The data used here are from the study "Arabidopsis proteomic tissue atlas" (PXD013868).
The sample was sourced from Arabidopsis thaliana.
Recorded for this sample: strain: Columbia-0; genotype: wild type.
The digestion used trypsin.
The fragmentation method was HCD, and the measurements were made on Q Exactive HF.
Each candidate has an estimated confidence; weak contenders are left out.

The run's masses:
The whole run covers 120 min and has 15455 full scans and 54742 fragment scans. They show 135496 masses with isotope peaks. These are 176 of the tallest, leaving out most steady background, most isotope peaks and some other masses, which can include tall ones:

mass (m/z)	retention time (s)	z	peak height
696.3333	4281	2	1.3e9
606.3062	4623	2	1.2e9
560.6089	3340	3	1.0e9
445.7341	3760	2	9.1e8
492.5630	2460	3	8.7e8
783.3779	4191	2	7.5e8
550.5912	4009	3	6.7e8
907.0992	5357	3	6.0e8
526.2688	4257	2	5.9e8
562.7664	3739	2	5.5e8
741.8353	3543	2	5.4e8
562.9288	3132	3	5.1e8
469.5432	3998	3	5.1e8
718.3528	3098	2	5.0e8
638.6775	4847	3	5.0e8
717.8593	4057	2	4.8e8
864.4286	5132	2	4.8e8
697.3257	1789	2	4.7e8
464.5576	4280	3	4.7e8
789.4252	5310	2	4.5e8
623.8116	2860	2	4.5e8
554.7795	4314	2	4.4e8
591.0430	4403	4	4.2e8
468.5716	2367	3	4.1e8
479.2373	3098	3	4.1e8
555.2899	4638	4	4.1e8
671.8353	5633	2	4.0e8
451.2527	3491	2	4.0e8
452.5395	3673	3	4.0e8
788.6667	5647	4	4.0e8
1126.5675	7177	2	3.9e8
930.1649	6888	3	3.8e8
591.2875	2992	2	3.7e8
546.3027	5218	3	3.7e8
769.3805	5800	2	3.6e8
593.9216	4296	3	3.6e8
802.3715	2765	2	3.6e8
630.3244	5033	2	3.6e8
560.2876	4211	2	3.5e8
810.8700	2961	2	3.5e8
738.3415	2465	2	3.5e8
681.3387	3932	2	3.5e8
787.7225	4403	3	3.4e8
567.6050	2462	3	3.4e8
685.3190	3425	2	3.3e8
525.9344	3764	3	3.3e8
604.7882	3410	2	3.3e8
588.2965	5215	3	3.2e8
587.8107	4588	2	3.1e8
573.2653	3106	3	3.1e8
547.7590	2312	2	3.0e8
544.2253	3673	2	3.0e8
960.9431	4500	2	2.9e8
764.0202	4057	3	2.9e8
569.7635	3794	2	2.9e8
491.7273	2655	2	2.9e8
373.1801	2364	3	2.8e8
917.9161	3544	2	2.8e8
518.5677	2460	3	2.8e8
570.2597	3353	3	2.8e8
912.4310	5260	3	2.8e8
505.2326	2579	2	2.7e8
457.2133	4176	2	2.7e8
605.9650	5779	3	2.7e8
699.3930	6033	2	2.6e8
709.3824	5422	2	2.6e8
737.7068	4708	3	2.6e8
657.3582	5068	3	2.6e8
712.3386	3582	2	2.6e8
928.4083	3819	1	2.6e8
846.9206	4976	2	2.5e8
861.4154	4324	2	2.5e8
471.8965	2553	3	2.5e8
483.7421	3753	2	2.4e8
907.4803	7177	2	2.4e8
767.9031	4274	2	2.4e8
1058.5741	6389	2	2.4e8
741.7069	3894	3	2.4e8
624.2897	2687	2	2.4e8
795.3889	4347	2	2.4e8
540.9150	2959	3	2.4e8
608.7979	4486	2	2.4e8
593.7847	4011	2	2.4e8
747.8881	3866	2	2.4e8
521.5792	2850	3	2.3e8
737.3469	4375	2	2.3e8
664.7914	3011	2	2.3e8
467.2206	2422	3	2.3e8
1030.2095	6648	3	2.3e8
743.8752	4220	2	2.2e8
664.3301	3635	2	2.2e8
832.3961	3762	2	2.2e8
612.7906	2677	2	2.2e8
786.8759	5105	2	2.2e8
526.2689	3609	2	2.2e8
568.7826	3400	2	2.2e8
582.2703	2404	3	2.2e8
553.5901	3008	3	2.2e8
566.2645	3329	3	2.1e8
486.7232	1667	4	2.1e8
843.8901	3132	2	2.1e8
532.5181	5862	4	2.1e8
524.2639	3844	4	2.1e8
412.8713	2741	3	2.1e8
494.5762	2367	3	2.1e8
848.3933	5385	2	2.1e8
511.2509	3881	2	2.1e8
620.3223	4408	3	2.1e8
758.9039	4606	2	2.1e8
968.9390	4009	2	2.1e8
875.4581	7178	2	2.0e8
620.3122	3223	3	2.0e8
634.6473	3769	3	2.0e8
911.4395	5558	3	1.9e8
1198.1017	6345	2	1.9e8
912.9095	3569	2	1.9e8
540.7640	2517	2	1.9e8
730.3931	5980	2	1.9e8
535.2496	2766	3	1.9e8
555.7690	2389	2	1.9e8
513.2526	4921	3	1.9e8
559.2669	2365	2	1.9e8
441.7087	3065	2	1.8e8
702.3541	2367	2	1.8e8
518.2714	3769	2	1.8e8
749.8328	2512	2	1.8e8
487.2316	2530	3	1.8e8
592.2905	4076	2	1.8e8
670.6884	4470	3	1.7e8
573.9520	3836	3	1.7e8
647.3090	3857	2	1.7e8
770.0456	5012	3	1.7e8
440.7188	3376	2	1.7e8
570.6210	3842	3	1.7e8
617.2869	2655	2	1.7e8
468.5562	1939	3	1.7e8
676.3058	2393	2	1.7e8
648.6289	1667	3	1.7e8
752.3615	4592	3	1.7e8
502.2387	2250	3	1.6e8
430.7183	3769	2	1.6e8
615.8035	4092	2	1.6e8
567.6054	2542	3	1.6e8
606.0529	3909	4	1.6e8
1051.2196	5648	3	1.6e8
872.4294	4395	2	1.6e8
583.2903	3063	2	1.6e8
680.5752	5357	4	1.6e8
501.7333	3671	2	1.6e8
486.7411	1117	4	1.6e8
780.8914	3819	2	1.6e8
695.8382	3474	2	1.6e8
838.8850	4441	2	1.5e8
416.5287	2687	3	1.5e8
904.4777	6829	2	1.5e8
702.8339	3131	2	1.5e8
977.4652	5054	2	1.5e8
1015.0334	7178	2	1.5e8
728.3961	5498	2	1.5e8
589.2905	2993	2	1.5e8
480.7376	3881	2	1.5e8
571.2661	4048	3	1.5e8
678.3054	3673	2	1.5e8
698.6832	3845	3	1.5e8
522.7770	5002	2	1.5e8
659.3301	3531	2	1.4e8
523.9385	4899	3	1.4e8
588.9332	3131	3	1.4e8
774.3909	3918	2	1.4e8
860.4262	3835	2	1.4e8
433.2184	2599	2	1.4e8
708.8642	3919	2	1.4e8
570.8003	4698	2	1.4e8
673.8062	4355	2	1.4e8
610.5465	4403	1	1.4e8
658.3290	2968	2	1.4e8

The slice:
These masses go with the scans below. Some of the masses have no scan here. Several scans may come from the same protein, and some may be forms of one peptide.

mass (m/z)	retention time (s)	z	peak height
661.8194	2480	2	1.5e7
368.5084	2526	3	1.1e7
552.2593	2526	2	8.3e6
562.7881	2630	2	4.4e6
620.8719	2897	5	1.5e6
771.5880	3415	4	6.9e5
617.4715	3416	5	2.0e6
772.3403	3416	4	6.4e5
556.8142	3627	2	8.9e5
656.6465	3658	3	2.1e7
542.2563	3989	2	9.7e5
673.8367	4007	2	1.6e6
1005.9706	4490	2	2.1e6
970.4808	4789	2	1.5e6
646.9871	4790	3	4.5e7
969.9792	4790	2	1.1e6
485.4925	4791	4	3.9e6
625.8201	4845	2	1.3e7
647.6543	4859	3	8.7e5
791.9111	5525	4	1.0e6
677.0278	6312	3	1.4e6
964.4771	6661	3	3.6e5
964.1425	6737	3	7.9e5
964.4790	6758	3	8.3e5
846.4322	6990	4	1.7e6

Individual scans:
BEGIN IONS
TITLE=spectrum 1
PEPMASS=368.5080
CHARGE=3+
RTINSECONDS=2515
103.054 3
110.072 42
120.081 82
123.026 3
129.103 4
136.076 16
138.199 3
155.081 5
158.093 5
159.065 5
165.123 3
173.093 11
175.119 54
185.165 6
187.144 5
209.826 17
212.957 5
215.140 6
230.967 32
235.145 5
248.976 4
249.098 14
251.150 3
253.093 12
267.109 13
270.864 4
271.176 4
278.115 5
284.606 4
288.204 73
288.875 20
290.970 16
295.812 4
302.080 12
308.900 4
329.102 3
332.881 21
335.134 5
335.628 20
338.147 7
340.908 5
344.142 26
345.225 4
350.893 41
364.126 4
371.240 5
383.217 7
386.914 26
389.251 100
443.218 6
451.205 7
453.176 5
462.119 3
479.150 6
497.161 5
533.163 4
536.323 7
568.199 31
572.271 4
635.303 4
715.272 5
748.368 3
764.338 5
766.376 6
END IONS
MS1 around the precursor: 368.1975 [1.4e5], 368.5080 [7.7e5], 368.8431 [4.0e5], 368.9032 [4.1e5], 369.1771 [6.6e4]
Marked peaks: 175.119: y1 +R | 288.204: y2 +I | 389.251: y3 +T | 536.323: y4 +F | 766.376: y6 +DD | 338.147: b3 +AEH | 453.176: b4 +D | 568.199: b5 +D | 284.606: b5 2+ | 715.272: b6 +F | 158.093: y1-NH3 | 271.176: y2-NH3 | 371.240: y3-H2O | 748.368: y6-H2O | 443.218: y7-H2O 2+ | 173.093: a2 | 187.144: TI-CO internal | 215.140: TI internal | 249.098: EH-H2O internal | 253.093: HD internal | 267.109: EH internal | 110.072: Imm-H | 120.081: Imm-F
Possible identities:
1. AEHDDFTIR	very strong, 99%
Source protein: Protein PIR (PIR, Q5S2C3)

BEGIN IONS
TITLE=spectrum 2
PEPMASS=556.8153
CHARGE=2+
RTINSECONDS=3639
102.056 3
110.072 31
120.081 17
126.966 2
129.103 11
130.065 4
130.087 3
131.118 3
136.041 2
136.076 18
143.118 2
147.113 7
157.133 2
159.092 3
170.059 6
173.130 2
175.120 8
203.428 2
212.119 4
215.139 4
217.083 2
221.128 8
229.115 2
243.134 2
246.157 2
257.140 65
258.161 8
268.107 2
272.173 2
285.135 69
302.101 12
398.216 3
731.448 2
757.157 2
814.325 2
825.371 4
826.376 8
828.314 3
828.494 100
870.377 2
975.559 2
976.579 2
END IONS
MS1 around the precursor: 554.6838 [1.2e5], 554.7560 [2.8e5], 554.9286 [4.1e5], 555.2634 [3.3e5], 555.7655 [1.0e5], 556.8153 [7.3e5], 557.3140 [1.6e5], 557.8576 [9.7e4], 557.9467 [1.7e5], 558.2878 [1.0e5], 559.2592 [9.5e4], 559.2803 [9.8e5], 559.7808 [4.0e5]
Marked peaks: 175.120: y1 +R | 731.448: y7 | 828.494: y8 +P | 975.559: y9 +F | 285.135: b2 +HF | 257.140: a2 | 215.139: TL internal | 110.072: Imm-H | 120.081: Imm-F
Possible identities:
1. HFPGTLTAIR	strong, 90%
Source protein: Soluble inorganic pyrophosphatase 6, chloroplastic (PPA6, Q9LXC9)

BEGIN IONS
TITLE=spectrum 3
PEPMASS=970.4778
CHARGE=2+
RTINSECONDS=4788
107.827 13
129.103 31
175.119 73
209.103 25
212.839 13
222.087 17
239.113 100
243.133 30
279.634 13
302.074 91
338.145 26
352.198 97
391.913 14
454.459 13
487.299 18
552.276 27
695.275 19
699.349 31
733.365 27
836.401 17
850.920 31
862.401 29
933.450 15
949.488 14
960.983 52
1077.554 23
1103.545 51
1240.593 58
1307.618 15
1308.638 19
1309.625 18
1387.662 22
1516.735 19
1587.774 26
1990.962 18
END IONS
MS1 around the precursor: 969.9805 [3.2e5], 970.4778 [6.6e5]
Marked peaks: 175.119: y1 +R | 733.365: y6 | 862.401: y7 +E | 1103.545: y9 +QI | 1240.593: y10 +H | 1387.662: y11 +F | 1516.735: y12 +E | 1587.774: y13 +A | 850.920: y14 2+ +L | 239.113: b2 +TH | 352.198: b3 +L | 552.276: b5 +AE | 699.349: b6 +F | 836.401: b7 +H | 1077.554: b9 +QI | 960.983: p-H2O 2+ | 243.133: IE internal
Possible identities:
1. THLAEFHQIEGLIC(cam)DR picked at isotope +1	very strong, 98%
Source protein: Phenylalanine--tRNA ligase alpha subunit, cytoplasmic (At4g39280, Q9T034)

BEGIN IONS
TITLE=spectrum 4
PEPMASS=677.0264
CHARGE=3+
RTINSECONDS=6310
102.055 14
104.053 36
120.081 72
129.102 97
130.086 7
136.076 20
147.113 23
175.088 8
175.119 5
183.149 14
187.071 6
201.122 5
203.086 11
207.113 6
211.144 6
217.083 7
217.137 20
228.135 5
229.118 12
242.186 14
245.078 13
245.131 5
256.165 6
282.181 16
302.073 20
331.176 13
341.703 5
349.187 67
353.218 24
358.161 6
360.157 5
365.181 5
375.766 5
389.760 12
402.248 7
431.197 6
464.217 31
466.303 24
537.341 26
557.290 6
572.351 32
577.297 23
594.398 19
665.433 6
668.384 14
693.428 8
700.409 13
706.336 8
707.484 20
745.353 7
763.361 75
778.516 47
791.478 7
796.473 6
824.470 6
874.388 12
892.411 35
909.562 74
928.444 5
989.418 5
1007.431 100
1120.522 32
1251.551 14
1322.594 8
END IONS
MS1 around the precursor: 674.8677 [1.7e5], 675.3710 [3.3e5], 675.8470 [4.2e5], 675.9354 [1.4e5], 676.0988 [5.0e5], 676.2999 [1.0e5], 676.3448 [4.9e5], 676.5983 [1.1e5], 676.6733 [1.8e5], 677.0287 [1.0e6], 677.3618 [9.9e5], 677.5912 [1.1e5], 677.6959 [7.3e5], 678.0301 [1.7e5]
Marked peaks: 147.113: y1 +K | 349.187: y2 +W(ox) | 464.217: y3 +D | 577.297: y4 +L | 706.336: y5 +E | 763.361: y6 +G | 892.411: y7 +E | 1007.431: y8 +D | 1120.522: y9 +I | 1251.551: y10 +M | 1322.594: y11 +A | 242.186: b2 +IK | 594.398: b6 | 707.484: b7 +L | 778.516: b8 +A | 389.760: b8 2+ | 909.562: b9 +M | 129.102: y1-H2O | 130.086: y1-NH3 | 331.176: y2-H2O | 745.353: y6-H2O | 874.388: y7-H2O | 989.418: y8-H2O | 175.088: AM-CO internal | 183.149: PL-CO internal | 187.071: EG internal | 201.122: ID-CO internal | 203.086: AM internal | 211.144: PL internal | 217.083: DE-CO internal | 217.137: MI-CO internal | 229.118: ID internal | 245.078: DE internal | 245.131: MI internal | 256.165: LAA internal | 282.181: PLA internal | 353.218: PLAA internal | 358.161: IDE internal | 360.157: MID internal | 431.197: AMID internal | 466.303: PLAAL internal | 537.341: PLAALA internal | 102.055: Imm-E | 104.053: Imm-M
Possible identities:
1. IKPLAALAMIDEGELDW(ox)K	strong, 90%
Source protein: Soluble inorganic pyrophosphatase 6, chloroplastic (PPA6, Q9LXC9)

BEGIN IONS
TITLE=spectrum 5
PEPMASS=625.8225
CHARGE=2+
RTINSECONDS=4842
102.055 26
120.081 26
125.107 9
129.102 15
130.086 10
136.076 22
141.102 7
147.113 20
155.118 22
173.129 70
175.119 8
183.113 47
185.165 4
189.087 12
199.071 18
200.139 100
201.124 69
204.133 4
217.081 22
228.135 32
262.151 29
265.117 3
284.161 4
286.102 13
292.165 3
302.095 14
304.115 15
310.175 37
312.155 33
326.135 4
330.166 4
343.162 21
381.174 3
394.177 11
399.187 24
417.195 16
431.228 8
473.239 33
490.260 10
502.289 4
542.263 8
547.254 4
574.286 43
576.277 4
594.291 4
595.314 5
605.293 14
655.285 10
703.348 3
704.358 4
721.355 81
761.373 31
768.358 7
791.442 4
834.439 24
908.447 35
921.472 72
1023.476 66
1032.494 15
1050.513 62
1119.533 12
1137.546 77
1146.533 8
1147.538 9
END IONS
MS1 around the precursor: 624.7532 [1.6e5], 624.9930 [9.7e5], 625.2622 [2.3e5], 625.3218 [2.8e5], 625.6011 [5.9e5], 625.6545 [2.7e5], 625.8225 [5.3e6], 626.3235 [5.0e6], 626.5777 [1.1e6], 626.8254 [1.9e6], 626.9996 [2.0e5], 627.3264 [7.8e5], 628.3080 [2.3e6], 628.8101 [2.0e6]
Marked peaks: 147.113: y1 +K | 310.175: y2 +Y | 473.239: y3 +Y | 574.286: y4 +T | 721.355: y5 +F | 834.439: y6 +I | 921.472: y7 +S | 1050.513: y8 +E | 1137.546: y9 +S | 201.124: b2 +LS | 330.166: b3 +E | 417.195: b4 +S | 129.102: y1-H2O | 130.086: y1-NH3 | 292.165: y2-H2O | 703.348: y5-H2O | 1032.494: y8-H2O | 1119.533: y9-H2O | 183.113: b2-H2O | 312.155: b3-H2O | 399.187: b4-H2O | 173.129: a2 | 189.087: SE-CO internal | 199.071: SE-H2O internal | 217.081: SE internal | 265.117: TY internal | 286.102: SES-H2O internal | 304.115: SES internal | 102.055: Imm-E | 120.081: Imm-F | 136.076: Imm-Y
Possible identities:
1. LSESIFTYYK	strong, 90%
Source protein: Protein PIR (PIR, Q5S2C3)

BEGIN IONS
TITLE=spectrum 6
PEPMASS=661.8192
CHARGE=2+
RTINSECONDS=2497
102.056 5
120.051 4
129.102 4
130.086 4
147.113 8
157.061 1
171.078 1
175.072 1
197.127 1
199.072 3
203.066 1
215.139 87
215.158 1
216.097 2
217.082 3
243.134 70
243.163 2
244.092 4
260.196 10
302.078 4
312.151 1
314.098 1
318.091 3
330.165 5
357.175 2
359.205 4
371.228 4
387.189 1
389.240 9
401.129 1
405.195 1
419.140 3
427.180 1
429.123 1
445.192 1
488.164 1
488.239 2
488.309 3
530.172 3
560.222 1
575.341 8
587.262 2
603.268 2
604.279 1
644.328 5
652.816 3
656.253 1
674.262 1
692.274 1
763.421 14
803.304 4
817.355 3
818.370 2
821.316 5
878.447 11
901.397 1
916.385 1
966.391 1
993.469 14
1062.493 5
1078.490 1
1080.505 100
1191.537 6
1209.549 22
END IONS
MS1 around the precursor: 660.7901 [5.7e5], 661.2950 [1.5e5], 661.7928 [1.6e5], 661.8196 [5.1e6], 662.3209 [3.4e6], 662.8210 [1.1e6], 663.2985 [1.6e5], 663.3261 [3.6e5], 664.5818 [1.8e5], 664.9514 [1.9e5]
Marked peaks: 147.113: y1 +K | 260.196: y2 +I | 389.240: y3 +E | 488.309: y4 +V | 575.341: y5 +S | 763.421: y7 +TS | 878.447: y8 +D | 993.469: y9 +D | 1080.505: y10 +S | 1209.549: y11 +E | 243.134: b2 +IE | 330.165: b3 +S | 445.192: b4 +D | 560.222: b5 +D | 129.102: y1-H2O | 130.086: y1-NH3 | 371.228: y3-H2O | 488.239: y9-H2O 2+ | 1062.493: y10-H2O | 1191.537: y11-H2O | 312.151: b3-H2O | 427.180: b4-H2O | 916.385: b9-H2O | 215.139: a2 | 652.816: p-H2O 2+ | 157.061: SS-H2O internal | 175.072: SS internal | 199.072: ES-H2O internal | 203.066: SD internal | 217.082: ES internal | 318.091: SDD internal | 419.140: SDDT internal | 102.056: Imm-E
Possible identities:
1. IESDDTSSVEIK	very strong, 99%
Source protein: Molybdopterin synthase sulfur carrier subunit (At4g10100, Q9S7A3)

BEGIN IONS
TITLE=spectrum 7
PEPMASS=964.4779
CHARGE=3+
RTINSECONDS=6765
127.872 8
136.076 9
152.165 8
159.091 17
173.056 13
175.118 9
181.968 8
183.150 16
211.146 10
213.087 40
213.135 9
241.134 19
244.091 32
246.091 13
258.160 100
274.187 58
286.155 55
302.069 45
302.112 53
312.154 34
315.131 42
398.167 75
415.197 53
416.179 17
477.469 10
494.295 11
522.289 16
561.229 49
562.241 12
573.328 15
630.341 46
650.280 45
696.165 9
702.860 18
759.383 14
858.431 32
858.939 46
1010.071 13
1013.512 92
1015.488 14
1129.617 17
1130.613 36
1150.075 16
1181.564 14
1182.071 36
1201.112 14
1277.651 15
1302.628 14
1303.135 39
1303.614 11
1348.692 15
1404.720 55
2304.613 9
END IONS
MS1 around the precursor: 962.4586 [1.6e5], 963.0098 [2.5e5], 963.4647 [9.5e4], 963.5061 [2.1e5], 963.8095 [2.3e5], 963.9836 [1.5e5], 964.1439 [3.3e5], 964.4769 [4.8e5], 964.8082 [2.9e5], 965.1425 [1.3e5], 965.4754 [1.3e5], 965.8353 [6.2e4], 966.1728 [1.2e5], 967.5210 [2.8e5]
Marked peaks: 175.118: y1 +R | 274.187: y2 +V | 1013.512: y9 | 1181.564: y21 2+ | 1302.628: y23 2+ +EI | 286.155: b2 +WV | 415.197: b3 +E | 1015.488: y17-NH3 2+ | 258.160: a2 | 159.091: Imm-W | 1182.071: y21 2+ isotope | 1303.135: y23 2+ isotope
Possible identities:
1. WVEIGNSGMFRPEM(ox)LLPMGLPEDVR picked at isotope +2	weak, 50%
2. WVEIGNSGM(ox)FRPEMLLPMGLPEDVR picked at isotope +2	weak, 40%
Source protein: Phenylalanine--tRNA ligase alpha subunit, cytoplasmic (At4g39280, Q9T034)

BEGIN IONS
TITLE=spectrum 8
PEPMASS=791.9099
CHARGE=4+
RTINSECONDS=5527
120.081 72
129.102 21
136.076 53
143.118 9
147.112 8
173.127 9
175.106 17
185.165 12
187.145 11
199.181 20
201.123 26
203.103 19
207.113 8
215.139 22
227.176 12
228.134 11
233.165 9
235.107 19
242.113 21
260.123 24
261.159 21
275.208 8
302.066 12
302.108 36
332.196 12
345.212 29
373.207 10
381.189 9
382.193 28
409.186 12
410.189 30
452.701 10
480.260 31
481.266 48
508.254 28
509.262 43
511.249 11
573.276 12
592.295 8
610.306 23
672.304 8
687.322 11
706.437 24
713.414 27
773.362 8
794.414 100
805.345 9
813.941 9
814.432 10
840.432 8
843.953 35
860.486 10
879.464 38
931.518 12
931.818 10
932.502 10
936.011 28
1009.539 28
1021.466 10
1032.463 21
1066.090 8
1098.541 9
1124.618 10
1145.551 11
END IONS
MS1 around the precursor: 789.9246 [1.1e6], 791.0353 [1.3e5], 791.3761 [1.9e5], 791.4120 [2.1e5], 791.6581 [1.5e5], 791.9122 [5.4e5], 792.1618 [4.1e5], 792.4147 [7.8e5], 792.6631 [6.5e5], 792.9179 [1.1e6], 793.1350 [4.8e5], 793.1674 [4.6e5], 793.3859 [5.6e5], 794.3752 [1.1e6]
Marked peaks: 147.112: y1 +K | 275.208: y2 +K | 794.414: y14 2+ | 843.953: y15 2+ +V | 879.464: y16 2+ +A | 936.011: y17 2+ +L | 1009.539: y18 2+ +F | 1066.090: y19 2+ +L | 235.107: b2 +YA | 805.345: b8 | 1032.463: b10 +VQ | 1145.551: b11 +L | 129.102: y1-H2O | 207.113: a2 | 242.113: GSP internal | 332.196: FLA internal | 120.081: Imm-F | 136.076: Imm-Y
Possible identities:
1. YAAEGSPEVQLFLAVPEEGSISKDELQKK picked at isotope +2	strong, 90%
Source protein: Phenylalanine--tRNA ligase alpha subunit, cytoplasmic (At4g39280, Q9T034)

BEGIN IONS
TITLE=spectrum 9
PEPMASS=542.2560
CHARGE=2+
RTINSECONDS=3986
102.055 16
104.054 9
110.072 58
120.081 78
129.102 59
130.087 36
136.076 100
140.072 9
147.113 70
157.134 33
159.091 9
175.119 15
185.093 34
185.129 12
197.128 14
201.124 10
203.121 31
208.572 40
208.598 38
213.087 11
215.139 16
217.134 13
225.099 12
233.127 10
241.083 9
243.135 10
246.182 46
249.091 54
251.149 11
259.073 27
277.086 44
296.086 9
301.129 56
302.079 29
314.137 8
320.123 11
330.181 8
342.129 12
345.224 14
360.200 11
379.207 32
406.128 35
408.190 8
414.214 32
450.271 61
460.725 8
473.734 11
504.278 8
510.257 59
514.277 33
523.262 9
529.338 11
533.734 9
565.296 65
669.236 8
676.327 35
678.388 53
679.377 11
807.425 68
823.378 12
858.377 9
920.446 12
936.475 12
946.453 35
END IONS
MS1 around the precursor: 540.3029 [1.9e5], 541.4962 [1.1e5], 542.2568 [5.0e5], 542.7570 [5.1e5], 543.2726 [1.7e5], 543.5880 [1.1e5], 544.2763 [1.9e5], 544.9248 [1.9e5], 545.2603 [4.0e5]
Marked peaks: 147.113: y1 +K | 246.182: y2 +V | 450.271: y4 +GF | 565.296: y5 +D | 678.388: y6 +I | 807.425: y7 +E | 936.475: y8 +E | 277.086: b2 +M(ox)E | 406.128: b3 +E | 129.102: y1-H2O | 130.087: y1-NH3 | 213.087: b2-CH4SO | 259.073: b2-H2O | 342.129: b3-CH4SO | 249.091: a2 | 510.257: p-CH4SO 2+ | 320.123: DGF internal | 102.055: Imm-E | 104.054: Imm-M | 120.081: Imm-F
Possible identities:
1. M(ox)EEIDGFVK	very strong, 99%
Source protein: NADH dehydrogenase [ubiquinone] 1 alpha subcomplex subunit 12 (At4g26965, Q8RXY1)

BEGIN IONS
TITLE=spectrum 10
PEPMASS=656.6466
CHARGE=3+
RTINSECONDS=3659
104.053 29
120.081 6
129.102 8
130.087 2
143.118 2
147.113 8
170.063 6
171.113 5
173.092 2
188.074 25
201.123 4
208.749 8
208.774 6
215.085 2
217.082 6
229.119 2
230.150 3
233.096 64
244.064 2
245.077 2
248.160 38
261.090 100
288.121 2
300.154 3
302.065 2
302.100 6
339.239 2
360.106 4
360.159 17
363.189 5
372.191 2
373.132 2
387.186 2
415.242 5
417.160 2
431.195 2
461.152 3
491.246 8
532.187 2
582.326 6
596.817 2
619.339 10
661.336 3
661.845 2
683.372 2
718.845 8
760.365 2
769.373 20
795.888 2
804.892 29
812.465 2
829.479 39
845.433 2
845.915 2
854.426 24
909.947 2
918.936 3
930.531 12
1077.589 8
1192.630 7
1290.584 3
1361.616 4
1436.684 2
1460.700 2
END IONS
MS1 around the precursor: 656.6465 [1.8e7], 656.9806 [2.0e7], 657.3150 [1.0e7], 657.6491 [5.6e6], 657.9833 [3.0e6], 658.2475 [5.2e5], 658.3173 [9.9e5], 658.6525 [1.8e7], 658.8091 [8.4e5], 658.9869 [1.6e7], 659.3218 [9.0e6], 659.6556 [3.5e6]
Marked peaks: 147.113: y1 +K | 248.160: y2 +T | 363.189: y3 +D | 491.246: y4 +Q | 619.339: y5 +K | 829.479: y7 +PI | 415.242: y7 2+ | 930.531: y8 +T | 1077.589: y9 +F | 1192.630: y10 +D | 596.817: y10 2+ | 661.336: y11 2+ +E | 1436.684: y12 +D | 718.845: y12 2+ | 769.373: y13 2+ +T | 804.892: y14 2+ +A | 854.426: y15 2+ +V | 261.090: b2 +ME | 360.159: b3 +V | 431.195: b4 +A | 129.102: y1-H2O | 130.087: y1-NH3 | 230.150: y2-H2O | 173.092: y3-H2O 2+ | 760.365: y13-H2O 2+ | 795.888: y14-H2O 2+ | 845.915: y15-NH3 2+ | 909.947: y16-H2O 2+ | 233.096: a2 | 143.118: VA-CO internal | 171.113: VA internal | 201.123: EV-CO internal | 217.082: TD internal | 229.119: EV internal | 245.077: DE internal | 288.121: ATD internal | 300.154: EVA internal | 339.239: PIK internal | 360.106: DED internal | 387.186: VATD internal | 417.160: ATDE internal | 461.152: TDED internal | 582.326: PIKQD internal | 683.372: PIKQDT internal | 104.053: Imm-M | 120.081: Imm-F
Possible identities:
1. MEVATDEDFTPIKQDTK	very strong, 99%
Source protein: Soluble inorganic pyrophosphatase 6, chloroplastic (PPA6, Q9LXC9)

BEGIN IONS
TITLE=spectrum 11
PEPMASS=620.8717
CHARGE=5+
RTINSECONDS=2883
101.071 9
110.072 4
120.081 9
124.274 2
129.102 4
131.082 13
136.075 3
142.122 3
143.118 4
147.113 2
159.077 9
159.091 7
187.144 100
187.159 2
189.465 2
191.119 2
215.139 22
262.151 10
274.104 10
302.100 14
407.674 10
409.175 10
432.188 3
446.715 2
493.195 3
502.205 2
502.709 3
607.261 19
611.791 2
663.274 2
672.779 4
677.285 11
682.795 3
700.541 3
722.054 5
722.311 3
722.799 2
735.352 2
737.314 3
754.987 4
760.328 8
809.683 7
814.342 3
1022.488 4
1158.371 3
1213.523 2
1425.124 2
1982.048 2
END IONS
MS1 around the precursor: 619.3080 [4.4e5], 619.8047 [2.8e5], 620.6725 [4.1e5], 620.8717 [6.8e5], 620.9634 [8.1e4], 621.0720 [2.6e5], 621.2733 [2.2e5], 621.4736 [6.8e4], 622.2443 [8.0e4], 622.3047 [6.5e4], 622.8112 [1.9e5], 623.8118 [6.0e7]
Marked peaks: 262.151: y2 +SR | 677.285: y6 | 814.342: y7 +H | 407.674: y7 2+ | 1213.523: y11 | 607.261: y11 2+ | 672.779: y12 2+ +M | 737.314: y13 2+ +E | 760.328: y20 3+ | 215.139: b2 +TL | 187.144: a2 | 131.082: SA-CO internal | 159.077: SA internal | 274.104: SAD internal | 101.071: Imm-Q | 110.072: Imm-H | 159.091: Imm-W
Possible identities:
1. TLSADWM(ox)ANTRPEHEMPSSQHGNDESR picked at isotope +1	moderate, 65%
2. TLSADW(ox)MANTRPEHEMPSSQHGNDESR picked at isotope +1	very weak, 15%
Source protein: Protein PIR (PIR, Q5S2C3), if the peptide is right

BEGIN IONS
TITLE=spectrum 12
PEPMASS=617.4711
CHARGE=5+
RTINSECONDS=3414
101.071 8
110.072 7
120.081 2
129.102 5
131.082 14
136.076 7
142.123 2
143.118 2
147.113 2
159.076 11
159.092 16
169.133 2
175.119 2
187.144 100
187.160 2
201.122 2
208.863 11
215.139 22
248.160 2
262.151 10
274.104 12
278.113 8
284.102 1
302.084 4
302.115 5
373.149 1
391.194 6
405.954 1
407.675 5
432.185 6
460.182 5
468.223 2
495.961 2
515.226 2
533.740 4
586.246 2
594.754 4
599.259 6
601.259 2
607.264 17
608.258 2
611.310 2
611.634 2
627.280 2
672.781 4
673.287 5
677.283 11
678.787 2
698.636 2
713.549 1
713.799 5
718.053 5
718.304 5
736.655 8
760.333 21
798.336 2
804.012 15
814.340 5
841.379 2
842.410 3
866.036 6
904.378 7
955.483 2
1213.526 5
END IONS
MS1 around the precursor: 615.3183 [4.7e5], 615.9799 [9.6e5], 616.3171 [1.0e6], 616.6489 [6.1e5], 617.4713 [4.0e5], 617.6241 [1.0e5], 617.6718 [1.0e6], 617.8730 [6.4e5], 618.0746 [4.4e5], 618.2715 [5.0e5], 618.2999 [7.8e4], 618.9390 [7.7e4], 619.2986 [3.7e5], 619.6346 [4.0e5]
Marked peaks: 175.119: y1 +R | 262.151: y2 +S | 391.194: y3 +E | 677.283: y6 +GND | 814.340: y7 +H | 407.675: y7 2+ | 515.226: y9 2+ +SQ | 1213.526: y11 +PS | 607.264: y11 2+ | 672.781: y12 2+ +M | 698.636: y18 3+ | 736.655: y19 3+ +N | 760.333: y20 3+ +A | 804.012: y21 3+ +M | 866.036: y22 3+ +W | 904.378: y23 3+ +D | 215.139: b2 +TL | 187.144: a2 | 131.082: SA-CO internal | 159.076: SA internal | 201.122: LS internal | 274.104: SAD internal | 302.115: DW internal | 373.149: ADW internal | 460.182: SADW internal | 101.071: Imm-Q | 110.072: Imm-H | 159.092: Imm-W | 673.287: y12 2+ isotope
Possible identities:
1. TLSADWMANTRPEHEMPSSQHGNDESR	very strong, 99%
Source protein: Protein PIR (PIR, Q5S2C3)

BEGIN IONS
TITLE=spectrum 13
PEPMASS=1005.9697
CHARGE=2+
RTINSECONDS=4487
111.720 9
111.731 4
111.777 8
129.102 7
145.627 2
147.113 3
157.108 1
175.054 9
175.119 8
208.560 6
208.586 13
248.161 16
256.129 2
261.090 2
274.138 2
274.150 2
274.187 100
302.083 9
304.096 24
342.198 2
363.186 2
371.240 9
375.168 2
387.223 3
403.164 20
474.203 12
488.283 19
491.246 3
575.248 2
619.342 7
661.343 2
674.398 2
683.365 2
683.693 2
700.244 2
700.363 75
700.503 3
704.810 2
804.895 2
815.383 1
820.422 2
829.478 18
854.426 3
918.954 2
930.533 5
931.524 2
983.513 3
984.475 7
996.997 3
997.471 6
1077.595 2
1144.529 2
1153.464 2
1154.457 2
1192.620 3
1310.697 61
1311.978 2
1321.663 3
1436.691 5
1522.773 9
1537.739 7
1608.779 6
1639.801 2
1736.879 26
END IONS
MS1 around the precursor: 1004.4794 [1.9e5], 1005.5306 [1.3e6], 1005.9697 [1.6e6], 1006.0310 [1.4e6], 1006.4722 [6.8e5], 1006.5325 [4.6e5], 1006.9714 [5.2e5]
Against scan 10, this peptide measures about 43.01 Da heavier. Recurring here: scan 10's y5, y7, y8, y9, y10, y12, y14 2+ and y15 2+. Shifted by that mass: that scan's b2 to 304.096, b3 to 403.164, b4 to 474.203.
Marked peaks: 147.113: y1 +K | 248.161: y2 +T | 363.186: y3 +D | 491.246: y4 +Q | 619.342: y5 +K | 829.478: y7 +PI | 930.533: y8 +T | 1077.595: y9 +F | 1192.620: y10 +D | 1321.663: y11 +E | 1436.691: y12 +D | 1537.739: y13 +T | 1608.779: y14 +A | 804.895: y14 2+ | 854.426: y15 2+ +V | 918.954: y16 2+ +E | 175.054: b1 +(carb)-M | 304.096: b2 +E | 403.164: b3 +V | 474.203: b4 +A | 575.248: b5 +T | 129.102: y1-H2O | 375.168: a3
Possible identities:
1. (carb)-MEVATDEDFTPIKQDTK	strong, 85%
Source protein: Soluble inorganic pyrophosphatase 6, chloroplastic (PPA6, Q9LXC9)

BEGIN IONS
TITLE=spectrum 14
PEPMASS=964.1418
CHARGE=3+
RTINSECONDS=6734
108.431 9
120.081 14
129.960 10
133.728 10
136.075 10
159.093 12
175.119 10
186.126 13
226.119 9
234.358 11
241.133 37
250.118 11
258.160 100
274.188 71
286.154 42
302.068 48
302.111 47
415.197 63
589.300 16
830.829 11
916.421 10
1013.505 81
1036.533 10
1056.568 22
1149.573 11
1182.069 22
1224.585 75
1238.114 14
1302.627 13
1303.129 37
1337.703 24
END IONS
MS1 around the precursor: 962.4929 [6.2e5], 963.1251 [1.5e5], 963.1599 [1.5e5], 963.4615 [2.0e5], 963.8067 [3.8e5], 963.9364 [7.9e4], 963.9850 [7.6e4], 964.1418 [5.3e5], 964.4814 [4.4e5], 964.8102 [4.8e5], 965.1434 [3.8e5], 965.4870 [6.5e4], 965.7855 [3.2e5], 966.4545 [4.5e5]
Marked peaks: 175.119: y1 +R | 274.188: y2 +V | 1013.505: y9 | 1238.114: y22 2+ | 1302.627: y23 2+ +E | 286.154: b2 +WV | 415.197: b3 +E | 258.160: a2 | 120.081: Imm-F | 159.093: Imm-W | 1303.129: y23 2+ isotope
Possible identities:
1. WVEIGNSGMFRPEM(ox)LLPMGLPEDVR picked at isotope +1	very weak, 35%
2. WVEIGNSGM(ox)FRPEMLLPMGLPEDVR picked at isotope +1	very weak, 25%
Source protein: Phenylalanine--tRNA ligase alpha subunit, cytoplasmic (At4g39280, Q9T034), if the peptide is right

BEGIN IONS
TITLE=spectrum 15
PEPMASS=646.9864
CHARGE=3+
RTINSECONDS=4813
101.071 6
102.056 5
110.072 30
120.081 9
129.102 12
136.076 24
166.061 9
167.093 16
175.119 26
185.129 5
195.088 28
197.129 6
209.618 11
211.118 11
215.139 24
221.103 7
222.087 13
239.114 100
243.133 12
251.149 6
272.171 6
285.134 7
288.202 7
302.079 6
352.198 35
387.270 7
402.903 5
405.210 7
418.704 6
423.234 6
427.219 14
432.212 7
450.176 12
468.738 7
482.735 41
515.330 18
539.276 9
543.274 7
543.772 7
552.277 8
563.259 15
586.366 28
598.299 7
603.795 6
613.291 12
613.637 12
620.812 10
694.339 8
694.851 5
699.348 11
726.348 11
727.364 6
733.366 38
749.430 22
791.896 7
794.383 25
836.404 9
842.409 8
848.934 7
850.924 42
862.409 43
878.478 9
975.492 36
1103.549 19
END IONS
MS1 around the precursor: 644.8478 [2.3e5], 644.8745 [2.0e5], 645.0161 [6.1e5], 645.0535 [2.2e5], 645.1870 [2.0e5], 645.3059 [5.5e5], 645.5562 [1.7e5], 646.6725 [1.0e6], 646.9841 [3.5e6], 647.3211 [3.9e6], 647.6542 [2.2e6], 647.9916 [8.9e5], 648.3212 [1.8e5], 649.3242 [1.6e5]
Marked peaks: 175.119: y1 +R | 450.176: y3 +C(cam)D | 563.259: y4 +I | 733.366: y6 +GL | 862.409: y7 +E | 975.492: y8 +I | 1103.549: y9 +Q | 620.812: y10 2+ +H | 694.339: y11 2+ +F | 794.383: y13 2+ +AE | 850.924: y14 2+ +L | 239.114: b2 +TH | 352.198: b3 +L | 423.234: b4 +A | 552.277: b5 +E | 699.348: b6 +F | 836.404: b7 +H | 418.704: b7 2+ | 482.735: b8 2+ +Q | 539.276: b9 2+ +I | 603.795: b10 2+ +E | 543.274: y9-H2O 2+ | 842.409: y14-NH3 2+ | 221.103: b2-H2O | 211.118: a2 | 185.129: LA internal | 251.149: HL internal | 285.134: FH internal | 101.071: Imm-Q | 102.056: Imm-E | 110.072: Imm-H | 120.081: Imm-F | 543.772: y9-H2O 2+ isotope
Possible identities:
1. THLAEFHQIEGLIC(cam)DR	very strong, 99%
Source protein: Phenylalanine--tRNA ligase alpha subunit, cytoplasmic (At4g39280, Q9T034)
Likely co-fragmented peptide: ELIFKEDGQEYAQVLR, 3+, precursor 646.67. Ions: 243.133: b2 | 288.202: y2 | 387.270: y3 | 515.330: y4 | 586.366: y5 | 749.430: y6 | 878.478: y7

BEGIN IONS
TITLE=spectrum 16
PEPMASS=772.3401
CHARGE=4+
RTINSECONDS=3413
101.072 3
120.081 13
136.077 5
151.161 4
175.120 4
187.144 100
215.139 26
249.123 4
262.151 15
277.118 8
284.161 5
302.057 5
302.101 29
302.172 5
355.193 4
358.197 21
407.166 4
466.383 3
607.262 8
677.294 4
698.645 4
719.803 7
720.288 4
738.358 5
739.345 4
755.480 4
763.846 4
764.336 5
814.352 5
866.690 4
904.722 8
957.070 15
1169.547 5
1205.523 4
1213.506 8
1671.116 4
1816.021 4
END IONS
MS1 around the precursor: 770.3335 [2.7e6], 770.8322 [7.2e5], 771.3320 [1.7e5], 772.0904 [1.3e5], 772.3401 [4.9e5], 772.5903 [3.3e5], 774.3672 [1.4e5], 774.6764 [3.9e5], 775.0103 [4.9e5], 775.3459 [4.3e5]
Marked peaks: 175.120: y1 +R | 262.151: y2 +S | 677.294: y6 | 814.352: y7 +H | 1213.506: y11 | 607.262: y11 2+ | 698.645: y18 3+ | 1205.523: y21 2+ +MAN | 957.070: y25 3+ | 215.139: b2 +TL | 302.172: b3 +S | 284.161: b3-H2O | 355.193: b4-H2O | 187.144: a2 | 101.072: Imm-Q
Possible identities:
1. TLSADWMANTRPEHEMPSSQHGNDESR picked at isotope +3	strong, 90%
Source protein: Protein PIR (PIR, Q5S2C3)

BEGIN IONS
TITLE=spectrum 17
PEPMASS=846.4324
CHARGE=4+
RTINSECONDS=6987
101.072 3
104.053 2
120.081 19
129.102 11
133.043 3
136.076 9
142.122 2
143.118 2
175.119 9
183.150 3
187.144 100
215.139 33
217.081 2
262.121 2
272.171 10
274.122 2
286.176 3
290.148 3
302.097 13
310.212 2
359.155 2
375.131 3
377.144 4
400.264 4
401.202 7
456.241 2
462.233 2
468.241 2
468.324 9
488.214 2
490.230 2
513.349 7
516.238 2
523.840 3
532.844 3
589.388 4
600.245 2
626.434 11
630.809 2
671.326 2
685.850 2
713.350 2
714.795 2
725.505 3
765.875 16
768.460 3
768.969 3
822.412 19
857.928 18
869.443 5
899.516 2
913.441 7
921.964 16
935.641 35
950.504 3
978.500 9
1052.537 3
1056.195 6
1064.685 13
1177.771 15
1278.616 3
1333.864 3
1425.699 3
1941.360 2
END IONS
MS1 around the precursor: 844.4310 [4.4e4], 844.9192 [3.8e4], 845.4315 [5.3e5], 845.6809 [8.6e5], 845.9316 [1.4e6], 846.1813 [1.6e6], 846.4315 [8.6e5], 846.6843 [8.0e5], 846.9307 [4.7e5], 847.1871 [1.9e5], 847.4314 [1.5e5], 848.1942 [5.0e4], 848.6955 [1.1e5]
Marked peaks: 175.119: y1 +R | 290.148: y2 +D | 516.238: y4 +PE | 685.850: y11 2+ | 765.875: y12 2+ +C(cam) | 822.412: y13 2+ +L | 857.928: y14 2+ +A | 921.964: y15 2+ +Q | 978.500: y16 2+ +L | 262.121: b2 +FN | 377.144: b3 +D | 490.230: b4 +I | 899.516: b8 | 1278.616: b11 +YSE | 1425.699: b12 +F | 713.350: b12 2+ | 869.443: b15 2+ +LQA | 913.441: y15-NH3 2+ | 630.809: b11-H2O 2+ | 462.233: a4 | 359.155: EQT internal | 101.072: Imm-Q | 120.081: Imm-F | 133.043: Imm-C(cam) | 136.076: Imm-Y
Possible identities:
1. FNDIKPIAYSEFLQALC(cam)EQTLNIRPEDR picked at isotope +2	very strong, 99%
Source protein: Protein POLLEN DEFECTIVE IN GUIDANCE 1 (POD1, F4HVJ3)

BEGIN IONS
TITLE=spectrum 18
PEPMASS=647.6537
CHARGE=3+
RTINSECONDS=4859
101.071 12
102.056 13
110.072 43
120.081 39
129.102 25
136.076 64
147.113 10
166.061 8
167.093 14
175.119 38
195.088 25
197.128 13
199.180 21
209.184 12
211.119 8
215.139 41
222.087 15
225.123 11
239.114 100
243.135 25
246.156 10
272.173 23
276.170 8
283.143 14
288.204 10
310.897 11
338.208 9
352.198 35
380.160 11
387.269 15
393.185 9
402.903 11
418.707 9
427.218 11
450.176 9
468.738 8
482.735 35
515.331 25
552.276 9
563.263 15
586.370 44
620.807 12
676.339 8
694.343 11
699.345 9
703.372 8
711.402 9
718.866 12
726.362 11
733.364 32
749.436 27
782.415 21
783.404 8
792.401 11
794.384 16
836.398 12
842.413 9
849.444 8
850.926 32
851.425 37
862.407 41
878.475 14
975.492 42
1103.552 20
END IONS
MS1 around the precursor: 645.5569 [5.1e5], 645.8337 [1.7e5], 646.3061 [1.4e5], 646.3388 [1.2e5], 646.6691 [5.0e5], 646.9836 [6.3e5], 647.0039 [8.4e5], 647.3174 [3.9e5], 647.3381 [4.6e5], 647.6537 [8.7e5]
Marked peaks: 175.119: y1 +R | 450.176: y3 +C(cam)D | 563.263: y4 +I | 676.339: y5 +L | 733.364: y6 +G | 862.407: y7 +E | 975.492: y8 +I | 1103.552: y9 +Q | 620.807: y10 2+ +H | 694.343: y11 2+ +F | 794.384: y13 2+ +AE | 850.926: y14 2+ +L | 239.114: b2 +TH | 352.198: b3 +L | 552.276: b5 +AE | 699.345: b6 +F | 836.398: b7 +H | 418.707: b7 2+ | 482.735: b8 2+ +Q | 842.413: y14-NH3 2+ | 211.119: a2 | 215.139: IE-CO internal | 225.123: IE-H2O internal | 243.135: IE internal | 101.071: Imm-Q | 102.056: Imm-E | 110.072: Imm-H | 120.081: Imm-F | 851.425: y14 2+ isotope
Possible identities:
1. THLAEFHQIEGLIC(cam)DR picked at isotope +2	very strong, 99%
Source protein: Phenylalanine--tRNA ligase alpha subunit, cytoplasmic (At4g39280, Q9T034)

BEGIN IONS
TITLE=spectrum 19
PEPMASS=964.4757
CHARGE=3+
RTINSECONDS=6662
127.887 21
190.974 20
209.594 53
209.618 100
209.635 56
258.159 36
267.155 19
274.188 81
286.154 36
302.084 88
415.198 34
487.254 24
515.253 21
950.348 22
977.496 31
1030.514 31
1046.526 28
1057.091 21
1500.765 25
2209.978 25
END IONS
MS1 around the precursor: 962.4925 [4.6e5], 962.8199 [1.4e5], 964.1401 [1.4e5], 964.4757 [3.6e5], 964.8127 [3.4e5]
Marked peaks: 274.188: y2 +VR | 515.253: y9 2+ | 286.154: b2 +WV | 415.198: b3 +E | 258.159: a2
Possible identities:
1. WVEIGNSGMFRPEMLLPM(ox)GLPEDVR picked at isotope +2	weak, 50%
Source protein: Phenylalanine--tRNA ligase alpha subunit, cytoplasmic (At4g39280, Q9T034), if the peptide is right

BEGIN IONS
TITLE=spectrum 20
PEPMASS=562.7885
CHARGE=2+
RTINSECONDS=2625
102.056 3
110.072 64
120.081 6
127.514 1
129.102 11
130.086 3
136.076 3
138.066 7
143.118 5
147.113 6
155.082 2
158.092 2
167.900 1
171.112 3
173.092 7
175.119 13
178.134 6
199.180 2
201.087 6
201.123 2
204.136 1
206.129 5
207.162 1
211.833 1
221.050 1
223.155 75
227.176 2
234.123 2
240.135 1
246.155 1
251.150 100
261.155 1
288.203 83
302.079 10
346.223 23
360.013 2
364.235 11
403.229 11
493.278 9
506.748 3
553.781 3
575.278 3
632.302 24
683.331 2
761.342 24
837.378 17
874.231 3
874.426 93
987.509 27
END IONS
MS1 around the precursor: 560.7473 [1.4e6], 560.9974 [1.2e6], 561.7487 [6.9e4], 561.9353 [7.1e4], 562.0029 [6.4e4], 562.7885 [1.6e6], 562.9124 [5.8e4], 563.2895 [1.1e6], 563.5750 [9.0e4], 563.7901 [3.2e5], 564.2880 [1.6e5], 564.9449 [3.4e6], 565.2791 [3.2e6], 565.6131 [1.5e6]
Marked peaks: 175.119: y1 +R | 288.203: y2 +L | 403.229: y3 +D | 575.278: y5 +GD | 632.302: y6 +G | 761.342: y7 +E | 874.426: y8 +L | 987.509: y9 +L | 251.150: b2 +HL | 364.235: b3 +L | 493.278: b4 +E | 837.378: b8 | 158.092: y1-NH3 | 346.223: b3-H2O | 223.155: a2 | 553.781: p-H2O 2+ | 199.180: LL-CO internal | 227.176: LL internal | 102.056: Imm-E | 110.072: Imm-H
Possible identities:
1. HLLEGGDDLR	very strong, 99%
Source protein: Uncharacterized protein AT4g14740 (dl3410c, O23330)

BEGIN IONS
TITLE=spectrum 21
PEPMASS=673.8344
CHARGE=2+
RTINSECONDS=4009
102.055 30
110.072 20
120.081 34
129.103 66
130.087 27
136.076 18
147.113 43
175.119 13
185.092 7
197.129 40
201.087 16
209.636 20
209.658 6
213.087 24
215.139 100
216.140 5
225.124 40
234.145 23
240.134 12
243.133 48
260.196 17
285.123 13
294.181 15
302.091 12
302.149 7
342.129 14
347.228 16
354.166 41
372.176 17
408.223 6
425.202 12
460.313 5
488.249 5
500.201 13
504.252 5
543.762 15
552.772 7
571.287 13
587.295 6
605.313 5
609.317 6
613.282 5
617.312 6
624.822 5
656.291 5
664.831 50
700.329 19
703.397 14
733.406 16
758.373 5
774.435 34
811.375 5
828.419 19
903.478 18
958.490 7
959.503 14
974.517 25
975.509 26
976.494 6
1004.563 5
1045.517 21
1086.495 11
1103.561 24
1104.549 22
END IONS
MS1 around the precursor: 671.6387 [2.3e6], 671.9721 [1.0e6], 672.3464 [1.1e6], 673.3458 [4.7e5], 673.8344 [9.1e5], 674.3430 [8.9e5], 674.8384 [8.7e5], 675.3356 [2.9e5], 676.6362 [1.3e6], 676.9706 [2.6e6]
Marked peaks: 147.113: y1 +K | 294.181: y2 +F | 408.223: y3 +N | 571.287: y4 +Y | 700.329: y5 +E | 828.419: y6 +K | 488.249: y7 2+ +F | 1104.549: y8 +E | 552.772: y8 2+ | 609.317: y9 2+ +L | 243.133: b2 +EL | 372.176: b3 +E | 129.103: y1-H2O | 130.087: y1-NH3 | 543.762: y8-H2O 2+ | 225.124: b2-H2O | 354.166: b3-H2O | 758.373: b6-H2O | 102.055: a1 | 215.139: a2 | 664.831: p-H2O 2+ | 120.081: Imm-F | 136.076: Imm-Y
Possible identities:
1. ELEFKEYNFK	very strong, 99%
Source protein: Phenylalanine--tRNA ligase alpha subunit, cytoplasmic (At4g39280, Q9T034)

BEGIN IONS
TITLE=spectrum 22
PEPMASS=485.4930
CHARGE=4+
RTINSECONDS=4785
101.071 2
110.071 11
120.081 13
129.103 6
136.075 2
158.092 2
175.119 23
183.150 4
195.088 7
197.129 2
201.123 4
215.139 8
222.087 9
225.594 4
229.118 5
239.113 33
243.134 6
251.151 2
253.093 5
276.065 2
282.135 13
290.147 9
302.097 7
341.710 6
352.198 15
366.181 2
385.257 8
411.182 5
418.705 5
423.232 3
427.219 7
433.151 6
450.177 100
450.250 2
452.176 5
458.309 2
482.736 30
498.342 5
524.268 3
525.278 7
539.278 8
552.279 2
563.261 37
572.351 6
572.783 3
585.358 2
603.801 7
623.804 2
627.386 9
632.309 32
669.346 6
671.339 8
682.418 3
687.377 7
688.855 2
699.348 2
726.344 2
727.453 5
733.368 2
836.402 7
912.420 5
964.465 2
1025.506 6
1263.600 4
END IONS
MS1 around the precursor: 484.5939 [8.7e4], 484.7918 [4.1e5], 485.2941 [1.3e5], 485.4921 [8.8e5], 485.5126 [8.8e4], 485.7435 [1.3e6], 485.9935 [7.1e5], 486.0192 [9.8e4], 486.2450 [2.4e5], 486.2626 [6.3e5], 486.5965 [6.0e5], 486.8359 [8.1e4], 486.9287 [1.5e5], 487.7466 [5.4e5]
Same neutral mass as scan 15, at another charge and at about the same time. Recurring here: scan 15's b7 2+, b8 2+, b9 2+, b10 2+, y1, y3, y4 and y6.
Marked peaks: 175.119: y1 +R | 290.147: y2 +D | 450.177: y3 +C(cam) | 225.594: y3 2+ | 563.261: y4 +I | 282.135: y4 2+ | 733.368: y6 +GL | 239.113: b2 +TH | 352.198: b3 +L | 423.232: b4 +A | 552.279: b5 +E | 699.348: b6 +F | 836.402: b7 +H | 418.705: b7 2+ | 964.465: b8 +Q | 482.736: b8 2+ | 539.278: b9 2+ +I | 603.801: b10 2+ +E | 1263.600: b11 +G | 632.309: b11 2+ | 688.855: b12 2+ +L | 158.092: y1-NH3 | 433.151: y3-NH3 | 623.804: b11-NH3 2+ | 215.139: IE-CO internal | 243.134: IE internal | 251.151: HL internal | 276.065: C(cam)D internal | 101.071: Imm-Q | 110.071: Imm-H | 120.081: Imm-F
Possible identities:
1. THLAEFHQIEGLIC(cam)DR	very strong, 99%
Source protein: Phenylalanine--tRNA ligase alpha subunit, cytoplasmic (At4g39280, Q9T034)

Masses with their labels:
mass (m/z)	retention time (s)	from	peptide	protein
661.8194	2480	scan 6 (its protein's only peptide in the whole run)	IESDDTSSVEIK	At4g10100 (rests on one peptide)
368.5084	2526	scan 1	AEHDDFTIR	PIR
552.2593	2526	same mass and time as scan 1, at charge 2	AEHDDFTIR	PIR
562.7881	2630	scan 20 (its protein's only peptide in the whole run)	HLLEGGDDLR	Uncharacterized protein AT4g14740 (O23330) (rests on one peptide)
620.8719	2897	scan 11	TLSADWM(ox)ANTRPEHEMPSSQHGNDESR picked at isotope +1 (uncertain)	PIR, if the peptide is right
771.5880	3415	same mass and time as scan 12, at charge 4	TLSADWMANTRPEHEMPSSQHGNDESR	PIR
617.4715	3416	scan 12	TLSADWMANTRPEHEMPSSQHGNDESR	PIR
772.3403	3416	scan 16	TLSADWMANTRPEHEMPSSQHGNDESR picked at isotope +3	PIR
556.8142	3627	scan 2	HFPGTLTAIR	PPA6
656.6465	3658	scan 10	MEVATDEDFTPIKQDTK	PPA6
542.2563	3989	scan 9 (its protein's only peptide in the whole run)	M(ox)EEIDGFVK	NADH dehydrogenase [ubiquinone] 1 alpha subcomplex subunit 12 (Q8RXY1) (rests on one peptide)
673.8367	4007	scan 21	ELEFKEYNFK	At4g39280
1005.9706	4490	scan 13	(carb)-MEVATDEDFTPIKQDTK	PPA6
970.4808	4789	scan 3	THLAEFHQIEGLIC(cam)DR picked at isotope +1	At4g39280
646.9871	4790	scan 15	THLAEFHQIEGLIC(cam)DR	At4g39280
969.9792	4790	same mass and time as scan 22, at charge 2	THLAEFHQIEGLIC(cam)DR	At4g39280
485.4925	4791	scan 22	THLAEFHQIEGLIC(cam)DR	At4g39280
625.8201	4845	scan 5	LSESIFTYYK	PIR
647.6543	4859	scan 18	THLAEFHQIEGLIC(cam)DR picked at isotope +2	At4g39280
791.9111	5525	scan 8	YAAEGSPEVQLFLAVPEEGSISKDELQKK picked at isotope +2	At4g39280
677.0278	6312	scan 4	IKPLAALAMIDEGELDW(ox)K	PPA6
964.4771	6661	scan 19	WVEIGNSGMFRPEMLLPM(ox)GLPEDVR picked at isotope +2 (only a guess)	At4g39280, if the peptide is right
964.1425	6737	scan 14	WVEIGNSGMFRPEM(ox)LLPMGLPEDVR picked at isotope +1 (only a guess)	At4g39280, if the peptide is right
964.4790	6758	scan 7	WVEIGNSGMFRPEM(ox)LLPMGLPEDVR picked at isotope +2 (site uncertain)	At4g39280
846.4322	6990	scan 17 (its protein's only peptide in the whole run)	FNDIKPIAYSEFLQALC(cam)EQTLNIRPEDR picked at isotope +2	POD1 (rests on one peptide)

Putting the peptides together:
- Scans 1, 5, 12 and 16: 3 peptides of Protein PIR (PIR, Q5S2C3). These scans cover residues 362-370, 525-551 and 717-726 of its 1282 residues. Scan 11 may belong here too.
- Scans 2, 4, 10 and 13: 3 peptides of Soluble inorganic pyrophosphatase 6, chloroplastic (PPA6, Q9LXC9). These scans cover residues 119-135, 195-212 and 235-244 of its 300 residues.
- Scans 3, 7, 8, 15, 18, 21 and 22: 4 peptides of Phenylalanine--tRNA ligase alpha subunit, cytoplasmic (At4g39280, Q9T034). These scans cover residues 65-93, 193-202, 353-368 and 417-441 of its 485 residues. Scans 14 and 19 may belong here too.